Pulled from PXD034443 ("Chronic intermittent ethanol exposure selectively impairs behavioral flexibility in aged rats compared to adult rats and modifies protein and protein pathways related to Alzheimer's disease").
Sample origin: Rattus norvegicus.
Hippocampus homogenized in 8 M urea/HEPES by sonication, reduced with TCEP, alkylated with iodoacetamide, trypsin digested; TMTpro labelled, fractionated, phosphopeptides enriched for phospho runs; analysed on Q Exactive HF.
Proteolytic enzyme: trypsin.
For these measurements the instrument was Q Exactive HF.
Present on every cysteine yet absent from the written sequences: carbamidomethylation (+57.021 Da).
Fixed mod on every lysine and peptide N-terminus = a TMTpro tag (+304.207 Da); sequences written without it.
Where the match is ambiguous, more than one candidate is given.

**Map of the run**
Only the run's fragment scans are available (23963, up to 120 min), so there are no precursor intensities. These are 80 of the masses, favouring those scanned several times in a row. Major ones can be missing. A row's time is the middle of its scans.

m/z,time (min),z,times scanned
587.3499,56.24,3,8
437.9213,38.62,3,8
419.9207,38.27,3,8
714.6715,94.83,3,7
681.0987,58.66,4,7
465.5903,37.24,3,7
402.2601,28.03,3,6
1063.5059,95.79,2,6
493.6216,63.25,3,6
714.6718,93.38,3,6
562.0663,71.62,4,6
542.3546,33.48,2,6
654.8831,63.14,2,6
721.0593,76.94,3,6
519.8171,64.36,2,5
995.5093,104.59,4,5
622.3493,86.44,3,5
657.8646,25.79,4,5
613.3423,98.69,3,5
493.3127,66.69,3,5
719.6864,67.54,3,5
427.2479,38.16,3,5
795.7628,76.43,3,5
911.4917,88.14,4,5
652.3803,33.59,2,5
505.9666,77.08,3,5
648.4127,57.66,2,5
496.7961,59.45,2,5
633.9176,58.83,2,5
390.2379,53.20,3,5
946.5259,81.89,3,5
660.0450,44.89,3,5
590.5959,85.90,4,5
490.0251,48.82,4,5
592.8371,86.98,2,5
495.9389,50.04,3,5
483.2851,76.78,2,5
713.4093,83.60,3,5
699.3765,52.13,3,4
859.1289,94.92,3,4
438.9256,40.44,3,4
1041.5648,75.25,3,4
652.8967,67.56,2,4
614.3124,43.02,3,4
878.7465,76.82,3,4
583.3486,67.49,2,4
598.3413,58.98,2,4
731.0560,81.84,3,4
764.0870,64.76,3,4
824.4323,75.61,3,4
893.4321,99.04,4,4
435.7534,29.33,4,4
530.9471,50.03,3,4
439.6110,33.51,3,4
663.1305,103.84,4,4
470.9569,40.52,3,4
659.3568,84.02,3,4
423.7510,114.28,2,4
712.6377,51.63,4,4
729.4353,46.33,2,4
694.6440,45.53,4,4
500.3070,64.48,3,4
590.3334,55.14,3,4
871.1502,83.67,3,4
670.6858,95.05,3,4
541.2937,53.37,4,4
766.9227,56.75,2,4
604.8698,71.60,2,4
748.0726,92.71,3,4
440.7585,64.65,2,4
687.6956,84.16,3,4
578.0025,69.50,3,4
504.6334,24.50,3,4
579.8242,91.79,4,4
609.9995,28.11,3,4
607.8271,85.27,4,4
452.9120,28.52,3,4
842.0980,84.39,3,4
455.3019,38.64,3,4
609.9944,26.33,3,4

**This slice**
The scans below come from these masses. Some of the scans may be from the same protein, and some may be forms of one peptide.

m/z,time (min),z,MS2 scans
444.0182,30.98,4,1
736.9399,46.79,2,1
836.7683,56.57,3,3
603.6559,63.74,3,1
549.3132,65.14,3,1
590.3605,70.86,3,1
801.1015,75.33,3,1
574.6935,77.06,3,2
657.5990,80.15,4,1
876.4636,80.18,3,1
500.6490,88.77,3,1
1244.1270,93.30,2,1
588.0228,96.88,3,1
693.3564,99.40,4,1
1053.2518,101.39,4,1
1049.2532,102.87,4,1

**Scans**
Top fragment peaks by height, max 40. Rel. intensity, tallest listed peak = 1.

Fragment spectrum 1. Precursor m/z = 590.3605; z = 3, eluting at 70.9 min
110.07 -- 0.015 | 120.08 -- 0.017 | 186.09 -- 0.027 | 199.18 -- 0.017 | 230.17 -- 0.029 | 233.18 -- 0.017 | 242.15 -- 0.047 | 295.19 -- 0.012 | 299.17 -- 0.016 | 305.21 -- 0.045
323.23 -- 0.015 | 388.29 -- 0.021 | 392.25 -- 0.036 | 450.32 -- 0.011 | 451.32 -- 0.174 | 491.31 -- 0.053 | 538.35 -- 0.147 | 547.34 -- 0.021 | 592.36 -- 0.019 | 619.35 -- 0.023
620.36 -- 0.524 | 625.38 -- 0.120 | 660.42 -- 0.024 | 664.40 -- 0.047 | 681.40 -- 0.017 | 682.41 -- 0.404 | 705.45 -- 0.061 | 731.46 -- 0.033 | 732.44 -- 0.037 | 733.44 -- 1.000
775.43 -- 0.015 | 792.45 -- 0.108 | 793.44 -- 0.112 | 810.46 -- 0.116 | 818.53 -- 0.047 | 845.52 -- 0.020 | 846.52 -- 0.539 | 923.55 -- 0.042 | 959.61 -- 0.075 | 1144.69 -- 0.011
Fragment annotation:
186.09	int. QG
242.15	int. IQ
299.17	int. IQG
305.21	tag ion
392.25	b1
451.32	y1
491.31	b2
538.35	y2
592.36	a3
620.36	b3
625.38	y3
664.40	y4-H2O
682.41	y4
705.45	a4
733.44	b4
792.45	y5-H2O
793.44	y5-NH3
810.46	y5
818.53	a5
846.52	b5
923.55	y6
959.61	b6
1144.69	b8
Candidate: SVELIIQGSSK
Match probability: 99%
From: Vascular cell adhesion protein 1 (Vcam1, P29534)

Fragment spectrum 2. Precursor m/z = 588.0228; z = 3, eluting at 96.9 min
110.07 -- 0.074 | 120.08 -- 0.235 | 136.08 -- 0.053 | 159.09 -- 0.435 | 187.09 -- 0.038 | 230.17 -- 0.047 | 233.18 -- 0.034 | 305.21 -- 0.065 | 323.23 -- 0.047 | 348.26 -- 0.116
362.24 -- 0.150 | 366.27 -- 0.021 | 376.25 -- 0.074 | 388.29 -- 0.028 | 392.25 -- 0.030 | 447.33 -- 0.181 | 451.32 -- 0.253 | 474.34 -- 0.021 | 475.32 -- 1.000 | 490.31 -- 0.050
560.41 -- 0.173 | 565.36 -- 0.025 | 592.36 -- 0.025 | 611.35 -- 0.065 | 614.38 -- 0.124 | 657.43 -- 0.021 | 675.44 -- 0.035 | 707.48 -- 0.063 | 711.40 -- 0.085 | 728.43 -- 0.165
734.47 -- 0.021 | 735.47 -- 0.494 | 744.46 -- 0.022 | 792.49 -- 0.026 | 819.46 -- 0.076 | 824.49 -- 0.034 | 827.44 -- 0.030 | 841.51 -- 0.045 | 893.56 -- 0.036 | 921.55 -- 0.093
Fragment annotation:
120.08	imm. F
136.08	imm. Y
159.09	imm. W
305.21	tag ion
348.26	a1
376.25	b1
447.33	a2
451.32	y1
475.32	b2
560.41	a3
614.38	y2
707.48	a4
711.40	y3-NH3
728.43	y3
735.47	b4
824.49	y4-NH3
841.51	y4
893.56	a5
921.55	b5
Candidate: AVLFWLNYK
Match probability: 99%
From: Bridge-like lipid transfer protein family member 1 (Bltp1, A0A096MJT6)

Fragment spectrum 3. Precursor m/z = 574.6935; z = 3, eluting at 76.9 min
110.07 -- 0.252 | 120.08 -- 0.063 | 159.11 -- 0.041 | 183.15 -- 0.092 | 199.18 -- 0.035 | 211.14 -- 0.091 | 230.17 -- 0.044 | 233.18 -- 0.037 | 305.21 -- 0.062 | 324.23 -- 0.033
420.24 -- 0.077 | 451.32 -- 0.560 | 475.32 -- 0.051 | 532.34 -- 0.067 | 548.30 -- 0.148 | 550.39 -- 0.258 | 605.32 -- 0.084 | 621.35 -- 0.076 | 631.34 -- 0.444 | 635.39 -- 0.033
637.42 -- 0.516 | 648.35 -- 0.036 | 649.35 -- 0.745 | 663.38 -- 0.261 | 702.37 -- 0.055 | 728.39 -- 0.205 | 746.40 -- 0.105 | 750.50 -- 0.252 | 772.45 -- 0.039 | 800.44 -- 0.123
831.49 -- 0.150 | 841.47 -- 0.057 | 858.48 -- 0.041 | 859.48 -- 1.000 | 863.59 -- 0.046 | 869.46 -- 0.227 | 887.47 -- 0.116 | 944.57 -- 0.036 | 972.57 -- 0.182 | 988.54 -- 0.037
Fragment annotation:
183.15	int. PL-CO
211.14	int. PL
305.21	tag ion
324.23	int. PLI
420.24	b1
451.32	y1
548.30	b2
550.39	y2
621.35	a3
631.34	b3-H2O
637.42	y3
649.35	b3
728.39	b4-H2O
746.40	b4
750.50	y4
831.49	a5
841.47	b5-H2O
859.48	b5
863.59	y5
944.57	a6
972.57	b6
Candidate: DQTPLILSVK
Match probability: 99%
From: KIAA1549 homolog (Kiaa1549, D3Z9D0)

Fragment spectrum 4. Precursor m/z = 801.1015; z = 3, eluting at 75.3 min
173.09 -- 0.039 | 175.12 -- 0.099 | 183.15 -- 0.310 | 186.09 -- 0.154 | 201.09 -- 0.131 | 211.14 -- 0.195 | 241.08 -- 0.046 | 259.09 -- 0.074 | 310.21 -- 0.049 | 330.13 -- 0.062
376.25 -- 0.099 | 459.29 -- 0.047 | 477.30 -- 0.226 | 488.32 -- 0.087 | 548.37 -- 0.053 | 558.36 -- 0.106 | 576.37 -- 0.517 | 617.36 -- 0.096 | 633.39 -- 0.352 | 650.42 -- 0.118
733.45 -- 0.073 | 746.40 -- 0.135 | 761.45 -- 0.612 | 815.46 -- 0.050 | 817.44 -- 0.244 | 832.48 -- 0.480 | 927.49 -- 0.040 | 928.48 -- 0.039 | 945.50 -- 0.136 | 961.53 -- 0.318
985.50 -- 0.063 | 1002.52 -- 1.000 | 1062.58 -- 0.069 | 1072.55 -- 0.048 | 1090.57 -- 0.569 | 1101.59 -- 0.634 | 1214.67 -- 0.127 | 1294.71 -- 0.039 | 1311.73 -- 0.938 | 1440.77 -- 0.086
Fragment annotation:
173.09	int. AE-CO
175.12	y1
183.15	int. PI-CO
186.09	int. GQ
201.09	int. AE
211.14	int. PI
241.08	int. EE-H2O
259.09	int. EE
310.21	int. PIV
330.13	int. AEE
376.25	b1
459.29	b2-H2O
477.30	b2
488.32	y4
548.37	a3
558.36	b3-H2O
576.37	b3
617.36	y5
633.39	b4
733.45	a5
746.40	y6
761.45	b5
815.46	b6-NH3
817.44	y7
832.48	b6
927.49	y8-H2O
928.48	y8-NH3
945.50	y8
961.53	b7
985.50	y9-NH3
1002.52	y9
1062.58	a8
1072.55	b8-H2O
1090.57	b8
1101.59	y10
1214.67	y11
1294.71	y12-NH3
1311.73	y12
1440.77	y13
Candidate: ATVGQAEEPIVGQAEETVLR
Match probability: 99%
From: A-kinase anchor protein 5 (Akap5, P24587)

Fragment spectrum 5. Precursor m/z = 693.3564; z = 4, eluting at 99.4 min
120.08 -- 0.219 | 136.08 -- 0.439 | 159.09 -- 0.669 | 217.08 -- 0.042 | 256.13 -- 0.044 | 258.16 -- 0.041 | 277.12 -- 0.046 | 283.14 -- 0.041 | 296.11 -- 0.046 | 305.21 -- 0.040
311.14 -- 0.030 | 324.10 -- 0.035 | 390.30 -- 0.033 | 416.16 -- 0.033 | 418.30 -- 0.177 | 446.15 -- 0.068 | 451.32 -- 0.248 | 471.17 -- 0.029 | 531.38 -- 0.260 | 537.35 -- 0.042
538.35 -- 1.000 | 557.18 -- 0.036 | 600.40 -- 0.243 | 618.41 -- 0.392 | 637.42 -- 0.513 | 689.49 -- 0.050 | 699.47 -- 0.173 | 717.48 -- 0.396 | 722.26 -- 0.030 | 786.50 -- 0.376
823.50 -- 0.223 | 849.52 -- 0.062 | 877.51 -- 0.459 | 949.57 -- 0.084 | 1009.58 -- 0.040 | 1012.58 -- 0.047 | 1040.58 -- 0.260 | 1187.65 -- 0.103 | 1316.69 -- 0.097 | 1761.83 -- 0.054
Fragment annotation:
120.08	imm. F
136.08	imm. Y
159.09	imm. W
217.08	int. ES
277.12	int. FE
283.14	int. YF-CO
296.11	int. CY-CO
305.21	tag ion
311.14	int. YF
324.10	int. CY
390.30	a1
416.16	int. NDW
418.30	b1
446.15	int. SEND
451.32	y1
471.17	int. CYF
531.38	b2
538.35	y2
600.40	b3-H2O
618.41	b3
637.42	y3
689.49	a4
699.47	b4-H2O
717.48	b4
823.50	y4
849.52	a5
877.51	b5
1009.58	y5
1012.58	a6
1040.58	b6
1187.65	b7
1316.69	b8
1761.83	b12
Candidate: LISVCYFESENDWWVSK
Match probability: 99%
From: Actin-related protein 2/3 complex subunit 1A (Arpc1a, Q99PD4)

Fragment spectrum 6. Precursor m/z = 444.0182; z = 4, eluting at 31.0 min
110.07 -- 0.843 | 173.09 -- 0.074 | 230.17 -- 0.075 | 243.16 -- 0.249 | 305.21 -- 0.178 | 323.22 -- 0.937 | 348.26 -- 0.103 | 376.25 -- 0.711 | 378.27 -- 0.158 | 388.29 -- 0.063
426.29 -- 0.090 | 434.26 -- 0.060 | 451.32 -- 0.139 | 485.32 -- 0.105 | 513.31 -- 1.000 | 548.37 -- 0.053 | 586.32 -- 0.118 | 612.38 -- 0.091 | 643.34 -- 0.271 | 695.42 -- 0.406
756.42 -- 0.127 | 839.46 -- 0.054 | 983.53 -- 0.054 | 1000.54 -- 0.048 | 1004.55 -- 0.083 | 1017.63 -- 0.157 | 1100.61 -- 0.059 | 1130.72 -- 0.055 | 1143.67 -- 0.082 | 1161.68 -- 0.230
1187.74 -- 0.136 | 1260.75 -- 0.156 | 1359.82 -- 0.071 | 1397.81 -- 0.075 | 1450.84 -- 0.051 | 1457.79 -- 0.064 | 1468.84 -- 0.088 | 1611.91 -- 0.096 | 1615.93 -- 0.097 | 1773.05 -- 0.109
Fragment annotation:
305.21	tag ion
348.26	a1
376.25	b1
451.32	y1
1397.81	y7
1773.05	p
Candidate: ACAEKPGK
Match probability: 90%
From: Neuron navigator 3 (Nav3, A0A8I6ANV3)

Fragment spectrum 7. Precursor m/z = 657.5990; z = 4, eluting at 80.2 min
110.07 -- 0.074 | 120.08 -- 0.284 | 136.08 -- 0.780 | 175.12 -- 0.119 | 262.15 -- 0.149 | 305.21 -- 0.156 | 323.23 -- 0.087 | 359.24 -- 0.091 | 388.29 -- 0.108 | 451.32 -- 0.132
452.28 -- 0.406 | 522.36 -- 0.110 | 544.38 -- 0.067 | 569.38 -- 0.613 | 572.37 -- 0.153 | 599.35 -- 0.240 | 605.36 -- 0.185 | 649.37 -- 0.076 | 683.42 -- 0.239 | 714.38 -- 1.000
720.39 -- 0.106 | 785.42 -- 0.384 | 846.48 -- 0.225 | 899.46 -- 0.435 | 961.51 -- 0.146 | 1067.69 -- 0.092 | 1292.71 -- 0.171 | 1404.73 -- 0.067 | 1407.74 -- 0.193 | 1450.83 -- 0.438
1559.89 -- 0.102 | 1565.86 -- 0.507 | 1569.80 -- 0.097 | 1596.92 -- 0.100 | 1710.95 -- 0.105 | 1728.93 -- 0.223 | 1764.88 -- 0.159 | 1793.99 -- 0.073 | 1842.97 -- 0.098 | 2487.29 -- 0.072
Fragment annotation:
120.08	imm. F
136.08	imm. Y
175.12	y1
305.21	tag ion
359.24	y3
452.28	b1
569.38	y5
599.35	b2
605.36	int. DGK
683.42	y6
714.38	b3
720.39	int. DGKD
785.42	b4
846.48	y7
899.46	b5
961.51	y8
1450.83	y10
1565.86	y11
1728.93	y12
1764.88	b10-NH3
1842.97	y13
Candidate: FFDANYDGKDYNPLLAR
Match probability: 99%
From: Microtubule-associated protein RP/EB family member 3 (Mapre3, Q5XIT1)

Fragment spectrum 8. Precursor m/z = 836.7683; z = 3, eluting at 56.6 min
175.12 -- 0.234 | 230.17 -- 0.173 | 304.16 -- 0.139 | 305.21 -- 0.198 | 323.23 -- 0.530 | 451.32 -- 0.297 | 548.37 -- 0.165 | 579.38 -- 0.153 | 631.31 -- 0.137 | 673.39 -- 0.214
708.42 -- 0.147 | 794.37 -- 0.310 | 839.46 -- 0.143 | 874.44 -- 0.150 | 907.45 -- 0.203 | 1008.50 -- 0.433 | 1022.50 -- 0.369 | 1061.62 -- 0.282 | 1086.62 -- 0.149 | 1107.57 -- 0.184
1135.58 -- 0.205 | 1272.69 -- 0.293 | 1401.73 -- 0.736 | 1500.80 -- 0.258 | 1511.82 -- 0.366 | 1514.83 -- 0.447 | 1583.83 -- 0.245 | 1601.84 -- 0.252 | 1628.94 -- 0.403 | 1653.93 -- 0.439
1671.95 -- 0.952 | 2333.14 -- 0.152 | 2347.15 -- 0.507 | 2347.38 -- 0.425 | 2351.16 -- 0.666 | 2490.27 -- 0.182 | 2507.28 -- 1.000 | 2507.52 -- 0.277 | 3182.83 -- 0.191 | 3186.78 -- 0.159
Fragment annotation:
175.12	y1
304.16	y2
305.21	tag ion
631.31	y5
673.39	b3
794.37	y6
907.45	y7
1008.50	y8
1086.62	b7
1107.57	y9
1272.69	b9
1401.73	b10
1500.80	b11
1583.83	b12-H2O
1601.84	b12
Candidate: RPDVSVQGEEVTLYTPEER
Match probability: 99%
From: Exosome complex component RRP45 (Exosc9, Q4QR75)

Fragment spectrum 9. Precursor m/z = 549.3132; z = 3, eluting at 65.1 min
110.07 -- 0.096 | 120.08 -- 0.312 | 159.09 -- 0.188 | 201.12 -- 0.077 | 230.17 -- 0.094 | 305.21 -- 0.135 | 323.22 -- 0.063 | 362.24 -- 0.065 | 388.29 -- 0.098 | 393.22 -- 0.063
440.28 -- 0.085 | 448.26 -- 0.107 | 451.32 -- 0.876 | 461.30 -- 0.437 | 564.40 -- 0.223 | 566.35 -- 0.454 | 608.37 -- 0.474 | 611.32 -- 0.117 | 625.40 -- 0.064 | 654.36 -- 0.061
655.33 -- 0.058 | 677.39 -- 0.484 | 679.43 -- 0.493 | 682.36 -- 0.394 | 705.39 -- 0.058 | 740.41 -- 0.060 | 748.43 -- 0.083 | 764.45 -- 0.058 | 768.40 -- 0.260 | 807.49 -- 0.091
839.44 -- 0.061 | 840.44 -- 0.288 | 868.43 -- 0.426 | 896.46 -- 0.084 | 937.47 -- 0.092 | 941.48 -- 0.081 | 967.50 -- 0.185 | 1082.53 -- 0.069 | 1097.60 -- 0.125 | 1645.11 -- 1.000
Fragment annotation:
120.08	imm. F
305.21	tag ion
362.24	b1
451.32	y1
461.30	b2
564.40	y2
608.37	b3
679.43	y3
740.41	a4
768.40	b4
807.49	y5
839.44	b5
896.46	b6
967.50	b7
1082.53	b8
Candidate: GVFCAGADLK
Match probability: 99%
From: Enoyl Coenzyme A hydratase domain containing 2 (Predicted), isoform CRA_a (Echdc2, A6JYU2)

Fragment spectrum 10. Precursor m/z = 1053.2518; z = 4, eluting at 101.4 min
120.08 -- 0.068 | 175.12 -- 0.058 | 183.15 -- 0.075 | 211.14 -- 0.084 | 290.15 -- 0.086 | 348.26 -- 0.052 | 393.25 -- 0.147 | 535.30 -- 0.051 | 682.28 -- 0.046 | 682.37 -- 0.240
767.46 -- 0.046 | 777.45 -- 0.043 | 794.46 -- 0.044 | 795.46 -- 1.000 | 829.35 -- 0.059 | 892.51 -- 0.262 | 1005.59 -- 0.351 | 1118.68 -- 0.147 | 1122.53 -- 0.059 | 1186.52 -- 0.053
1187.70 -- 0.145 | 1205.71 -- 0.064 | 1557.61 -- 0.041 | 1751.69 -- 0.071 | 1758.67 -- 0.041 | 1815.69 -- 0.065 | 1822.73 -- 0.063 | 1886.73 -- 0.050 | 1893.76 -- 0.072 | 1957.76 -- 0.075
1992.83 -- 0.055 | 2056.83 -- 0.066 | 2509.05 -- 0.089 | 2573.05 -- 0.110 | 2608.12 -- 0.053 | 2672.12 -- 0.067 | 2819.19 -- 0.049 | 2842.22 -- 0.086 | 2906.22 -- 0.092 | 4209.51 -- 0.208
Fragment annotation:
120.08	imm. F
175.12	y1
183.15	int. LP-CO
211.14	int. LP
290.15	y2
535.30	b2
682.28	y5
682.37	b3
767.46	a4
777.45	b4-H2O
795.46	b4
829.35	y6
892.51	b5
1005.59	b6
1118.68	b7
1122.53	y9-CH4SO
1186.52	y9
1187.70	b8-H2O
1205.71	b8
1557.61	y12-CH4SO
1751.69	y14-CH4SO
1758.67	y13
1815.69	y14
1822.73	y15-CH4SO
1886.73	y15
1893.76	y16-CH4SO
1957.76	y16
1992.83	y17-CH4SO
2056.83	y17
2509.05	y22-CH4SO
2573.05	y22
2608.12	y23-CH4SO
2672.12	y23
2819.19	y24
2842.22	y25-CH4SO
2906.22	y25
Candidate: TEFLPLLSVSFVSENSVVAAGHDCCPM[Oxidation]LFNYDDR
Match probability: 99%
From: Actin-related protein 2/3 complex subunit 1A (Arpc1a, Q99PD4)

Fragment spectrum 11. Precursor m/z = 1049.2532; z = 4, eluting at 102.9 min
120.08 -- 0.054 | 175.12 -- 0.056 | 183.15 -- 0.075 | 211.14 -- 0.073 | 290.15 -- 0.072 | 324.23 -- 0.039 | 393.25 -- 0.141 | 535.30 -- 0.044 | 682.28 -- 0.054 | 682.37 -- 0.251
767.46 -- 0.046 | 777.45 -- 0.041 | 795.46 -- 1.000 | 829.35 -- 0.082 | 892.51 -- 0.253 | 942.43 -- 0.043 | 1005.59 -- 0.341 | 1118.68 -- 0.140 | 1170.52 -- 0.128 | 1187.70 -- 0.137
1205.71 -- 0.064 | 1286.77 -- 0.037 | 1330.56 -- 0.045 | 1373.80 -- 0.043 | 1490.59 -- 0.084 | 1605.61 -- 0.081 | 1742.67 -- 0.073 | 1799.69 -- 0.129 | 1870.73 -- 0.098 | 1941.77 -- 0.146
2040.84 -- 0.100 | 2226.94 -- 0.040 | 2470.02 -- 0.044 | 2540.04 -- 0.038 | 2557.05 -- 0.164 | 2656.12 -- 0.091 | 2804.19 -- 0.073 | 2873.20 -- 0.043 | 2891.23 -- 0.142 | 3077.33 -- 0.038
Relative to scan 10, the neutral mass is about 15.99 Da lighter. Recurring here: scan 10's b5, b6, b7, b8, y1, y2, y5 and y6. Moved by the same mass: scan 10's y9 to 1170.52, y13 to 1742.67, y14 to 1799.69, y15 to 1870.73, y16 to 1941.77.
Fragment annotation:
120.08	imm. F
175.12	y1
183.15	int. LP-CO
211.14	int. LP
290.15	y2
324.23	int. LPL
535.30	b2
682.28	y5
682.37	b3
767.46	a4
777.45	b4-H2O
795.46	b4
829.35	y6
892.51	b5
942.43	y7
1005.59	b6
1118.68	b7
1170.52	y9
1187.70	b8-H2O
1205.71	b8
1286.77	b9-H2O
1330.56	y10
1373.80	b10-H2O
1490.59	y11
1605.61	y12
1742.67	y13
1799.69	y14
1870.73	y15
1941.77	y16
2040.84	y17
2226.94	y19
2470.02	y21
2540.04	y22-NH3
2557.05	y22
2656.12	y23
2873.20	y25-NH3
Candidate: TEFLPLLSVSFVSENSVVAAGHDCCPMLFNYDDR
Match probability: 99%
From: Actin-related protein 2/3 complex subunit 1A (Arpc1a, Q99PD4)

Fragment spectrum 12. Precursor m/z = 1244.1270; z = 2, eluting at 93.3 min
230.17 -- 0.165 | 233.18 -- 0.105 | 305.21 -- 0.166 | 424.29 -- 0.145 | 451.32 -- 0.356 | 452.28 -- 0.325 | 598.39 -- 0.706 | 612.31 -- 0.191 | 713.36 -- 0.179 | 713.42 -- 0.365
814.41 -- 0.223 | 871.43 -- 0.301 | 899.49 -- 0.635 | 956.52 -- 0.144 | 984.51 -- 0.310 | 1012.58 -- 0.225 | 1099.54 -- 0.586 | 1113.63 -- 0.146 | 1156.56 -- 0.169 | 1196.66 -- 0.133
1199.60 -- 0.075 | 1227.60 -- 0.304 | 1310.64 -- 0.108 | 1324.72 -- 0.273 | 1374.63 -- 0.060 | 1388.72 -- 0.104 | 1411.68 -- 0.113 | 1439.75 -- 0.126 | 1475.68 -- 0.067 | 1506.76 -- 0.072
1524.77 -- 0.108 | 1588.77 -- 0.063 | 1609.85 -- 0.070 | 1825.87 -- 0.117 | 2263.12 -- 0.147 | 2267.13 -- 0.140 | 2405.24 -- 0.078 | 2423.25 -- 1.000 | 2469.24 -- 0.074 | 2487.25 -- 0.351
Fragment annotation:
305.21	tag ion
424.29	a1
451.32	y1
452.28	b1
598.39	y2
612.31	b2
713.36	b3
713.42	y3
814.41	b4
871.43	b5
899.49	y4
956.52	a6
984.51	b6
1012.58	y5
1099.54	b7
1113.63	y6
1156.56	b8
1196.66	y7-CH4SO
1199.60	a9
1227.60	b9
1310.64	b10-CH4SO
1324.72	y9-CH4SO
1374.63	b10
1388.72	y9
1411.68	b11-CH4SO
1439.75	y10-CH4SO
1475.68	b11
1524.77	b12-CH4SO
1588.77	b12
1609.85	y12-CH4SO
1825.87	b14-CH4SO
2487.25	p
Candidate: FCTTGIDGAM[Oxidation]TIWDFK
Match probability: 99%
From: Actin-related protein 2/3 complex subunit 1A (Arpc1a, Q99PD4)

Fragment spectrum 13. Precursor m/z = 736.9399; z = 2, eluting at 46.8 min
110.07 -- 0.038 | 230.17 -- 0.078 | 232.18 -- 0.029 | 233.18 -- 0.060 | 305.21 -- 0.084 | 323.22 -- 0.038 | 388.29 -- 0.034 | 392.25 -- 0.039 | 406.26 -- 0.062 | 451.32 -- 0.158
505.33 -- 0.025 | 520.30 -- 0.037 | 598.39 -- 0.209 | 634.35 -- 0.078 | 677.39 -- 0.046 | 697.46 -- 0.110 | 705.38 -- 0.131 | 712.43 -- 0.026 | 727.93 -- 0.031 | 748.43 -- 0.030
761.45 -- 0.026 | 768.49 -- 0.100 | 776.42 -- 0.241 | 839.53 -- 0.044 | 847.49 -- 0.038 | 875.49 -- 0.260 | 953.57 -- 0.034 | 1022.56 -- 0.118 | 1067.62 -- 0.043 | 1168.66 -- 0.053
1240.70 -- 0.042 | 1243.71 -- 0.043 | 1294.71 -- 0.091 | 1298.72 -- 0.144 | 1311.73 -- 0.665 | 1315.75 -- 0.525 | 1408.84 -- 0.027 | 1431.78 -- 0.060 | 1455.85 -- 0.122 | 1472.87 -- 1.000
Fragment annotation:
305.21	tag ion
406.26	b1
451.32	y1
520.30	b2
598.39	y2
634.35	b3
677.39	a4
697.46	y3
705.38	b4
727.93	p-H2O(2+)
748.43	a5
768.49	y4
776.42	b5
839.53	y5
847.49	a6
875.49	b6
953.57	y6
1022.56	b7
1067.62	y7
1472.87	p
Candidate: TNNAAVFK
Match probability: 99%
From: Bridge-like lipid transfer protein family member 1 (Bltp1, A0A096MJT6)

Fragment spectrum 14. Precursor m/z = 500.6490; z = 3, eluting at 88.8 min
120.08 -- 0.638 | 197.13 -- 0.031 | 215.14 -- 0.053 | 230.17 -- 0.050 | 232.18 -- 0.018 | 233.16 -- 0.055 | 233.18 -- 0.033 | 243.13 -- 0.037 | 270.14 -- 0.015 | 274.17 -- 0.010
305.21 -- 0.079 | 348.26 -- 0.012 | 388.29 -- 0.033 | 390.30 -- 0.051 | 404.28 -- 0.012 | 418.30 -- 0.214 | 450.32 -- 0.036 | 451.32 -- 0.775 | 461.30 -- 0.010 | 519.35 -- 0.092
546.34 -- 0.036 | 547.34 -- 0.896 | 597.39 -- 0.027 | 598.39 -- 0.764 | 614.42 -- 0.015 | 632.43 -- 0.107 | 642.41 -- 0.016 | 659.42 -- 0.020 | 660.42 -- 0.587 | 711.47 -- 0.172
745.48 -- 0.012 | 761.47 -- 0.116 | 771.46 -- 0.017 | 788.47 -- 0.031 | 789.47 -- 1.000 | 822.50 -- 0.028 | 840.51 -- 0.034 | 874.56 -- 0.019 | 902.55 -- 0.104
Fragment annotation:
120.08	imm. F
215.14	int. EI-CO
243.13	int. EI
305.21	tag ion
390.30	a1
418.30	b1
451.32	y1
519.35	a2
547.34	b2
598.39	y2
632.43	a3
642.41	b3-H2O
660.42	b3
711.47	y3
761.47	a4
771.46	b4-H2O
789.47	b4
822.50	y4-H2O
840.51	y4
874.56	a5
902.55	b5
Candidate: LEIELFK
Match probability: 99%
From: Vascular cell adhesion protein 1 (Vcam1, P29534)

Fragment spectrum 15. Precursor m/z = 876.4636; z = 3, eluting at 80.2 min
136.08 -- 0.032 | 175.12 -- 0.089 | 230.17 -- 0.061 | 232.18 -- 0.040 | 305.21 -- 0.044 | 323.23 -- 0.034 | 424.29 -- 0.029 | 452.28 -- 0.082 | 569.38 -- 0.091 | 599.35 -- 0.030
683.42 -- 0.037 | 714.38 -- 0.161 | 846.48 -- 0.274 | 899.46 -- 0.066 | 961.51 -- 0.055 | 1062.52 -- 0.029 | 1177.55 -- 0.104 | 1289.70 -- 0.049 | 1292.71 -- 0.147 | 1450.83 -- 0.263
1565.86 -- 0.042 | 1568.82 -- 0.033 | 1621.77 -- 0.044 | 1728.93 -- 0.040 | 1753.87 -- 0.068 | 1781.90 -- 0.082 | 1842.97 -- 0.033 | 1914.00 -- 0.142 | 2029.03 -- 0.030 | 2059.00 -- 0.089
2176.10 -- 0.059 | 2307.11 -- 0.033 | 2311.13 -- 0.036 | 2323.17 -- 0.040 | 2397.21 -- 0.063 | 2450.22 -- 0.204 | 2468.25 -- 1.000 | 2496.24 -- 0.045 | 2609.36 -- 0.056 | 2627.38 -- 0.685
The same neutral mass as scan 7, in a different charge state and at about the same time. Recurring here: that scan's y5, y6, y7, y8, y10, y11, y12 and y13.
Fragment annotation:
136.08	imm. Y
175.12	y1
305.21	tag ion
424.29	a1
452.28	b1
569.38	y5
599.35	b2
683.42	y6
714.38	b3
846.48	y7
899.46	b5
961.51	y8
1062.52	b6
1177.55	b7
1450.83	y10
1565.86	y11
1728.93	y12
1781.90	b10
1842.97	y13
1914.00	y14
2029.03	y15
2059.00	b12
2176.10	y16
2627.38	p
Candidate: FFDANYDGKDYNPLLAR
Match probability: 99%
From: Microtubule-associated protein RP/EB family member 3 (Mapre3, Q5XIT1)

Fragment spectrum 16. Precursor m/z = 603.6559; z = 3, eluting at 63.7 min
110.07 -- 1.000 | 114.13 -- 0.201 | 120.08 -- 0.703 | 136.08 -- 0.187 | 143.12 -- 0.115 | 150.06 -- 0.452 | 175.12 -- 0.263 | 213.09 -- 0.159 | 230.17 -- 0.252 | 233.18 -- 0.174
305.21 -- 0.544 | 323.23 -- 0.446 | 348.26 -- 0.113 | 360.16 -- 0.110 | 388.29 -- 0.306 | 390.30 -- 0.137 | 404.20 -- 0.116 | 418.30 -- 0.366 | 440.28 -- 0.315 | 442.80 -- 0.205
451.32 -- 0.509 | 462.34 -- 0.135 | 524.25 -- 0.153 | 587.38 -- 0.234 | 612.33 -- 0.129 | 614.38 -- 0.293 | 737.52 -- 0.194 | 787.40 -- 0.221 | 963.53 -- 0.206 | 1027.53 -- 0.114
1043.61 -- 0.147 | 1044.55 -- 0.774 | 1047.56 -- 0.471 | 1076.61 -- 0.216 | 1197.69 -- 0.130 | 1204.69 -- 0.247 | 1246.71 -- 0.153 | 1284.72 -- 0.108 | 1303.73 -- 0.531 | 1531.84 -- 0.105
Fragment annotation:
120.08	imm. F
150.06	y1
305.21	tag ion
442.80	b2(2+)
737.52	b1
1246.71	b5
1303.73	b6
1531.84	b8
Candidate: KFCTTGIDGAM
Match probability: 99%
From: Actin-related protein 2/3 complex subunit 1A (Arpc1a, Q99PD4)

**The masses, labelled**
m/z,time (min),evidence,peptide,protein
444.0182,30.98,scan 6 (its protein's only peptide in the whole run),ACAEKPGK,Nav3 (rests on one peptide)
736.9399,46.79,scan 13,TNNAAVFK,Bltp1
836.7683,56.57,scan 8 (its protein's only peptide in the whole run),RPDVSVQGEEVTLYTPEER,Exosc9 (rests on one peptide)
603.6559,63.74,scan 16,KFCTTGIDGAM,Arpc1a
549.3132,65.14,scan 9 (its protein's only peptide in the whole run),GVFCAGADLK,Echdc2 (rests on one peptide)
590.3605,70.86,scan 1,SVELIIQGSSK,Vcam1
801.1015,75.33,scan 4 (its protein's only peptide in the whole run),ATVGQAEEPIVGQAEETVLR,Akap5 (rests on one peptide)
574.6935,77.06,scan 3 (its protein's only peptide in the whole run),DQTPLILSVK,KIAA1549 homolog (D3Z9D0) (rests on one peptide)
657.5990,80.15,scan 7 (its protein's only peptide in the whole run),FFDANYDGKDYNPLLAR,Mapre3 (rests on one peptide)
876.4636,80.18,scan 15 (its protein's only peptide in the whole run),FFDANYDGKDYNPLLAR,Mapre3 (rests on one peptide)
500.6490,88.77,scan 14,LEIELFK,Vcam1
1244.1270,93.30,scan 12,FCTTGIDGAM[Oxidation]TIWDFK,Arpc1a
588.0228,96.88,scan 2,AVLFWLNYK,Bltp1
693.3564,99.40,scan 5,LISVCYFESENDWWVSK,Arpc1a
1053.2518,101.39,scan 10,TEFLPLLSVSFVSENSVVAAGHDCCPM[Oxidation]LFNYDDR,Arpc1a
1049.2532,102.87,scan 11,TEFLPLLSVSFVSENSVVAAGHDCCPMLFNYDDR,Arpc1a

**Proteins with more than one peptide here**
- Scans 1 and 14: 2 peptides of Vascular cell adhesion protein 1 (Vcam1, P29534). These scans cover residues 148-154 and 591-601 of its 739 residues.
- Scans 2 and 13: 2 peptides of Bridge-like lipid transfer protein family member 1 (Bltp1, A0A096MJT6). These scans cover residues 2886-2893 and 3281-3289 of its 5027 residues.
- Scans 5, 10, 11, 12 and 16: 4 peptides of Actin-related protein 2/3 complex subunit 1A (Arpc1a, Q99PD4). These scans cover residues 119-135, 244-277 and 342-358 of its 370 residues.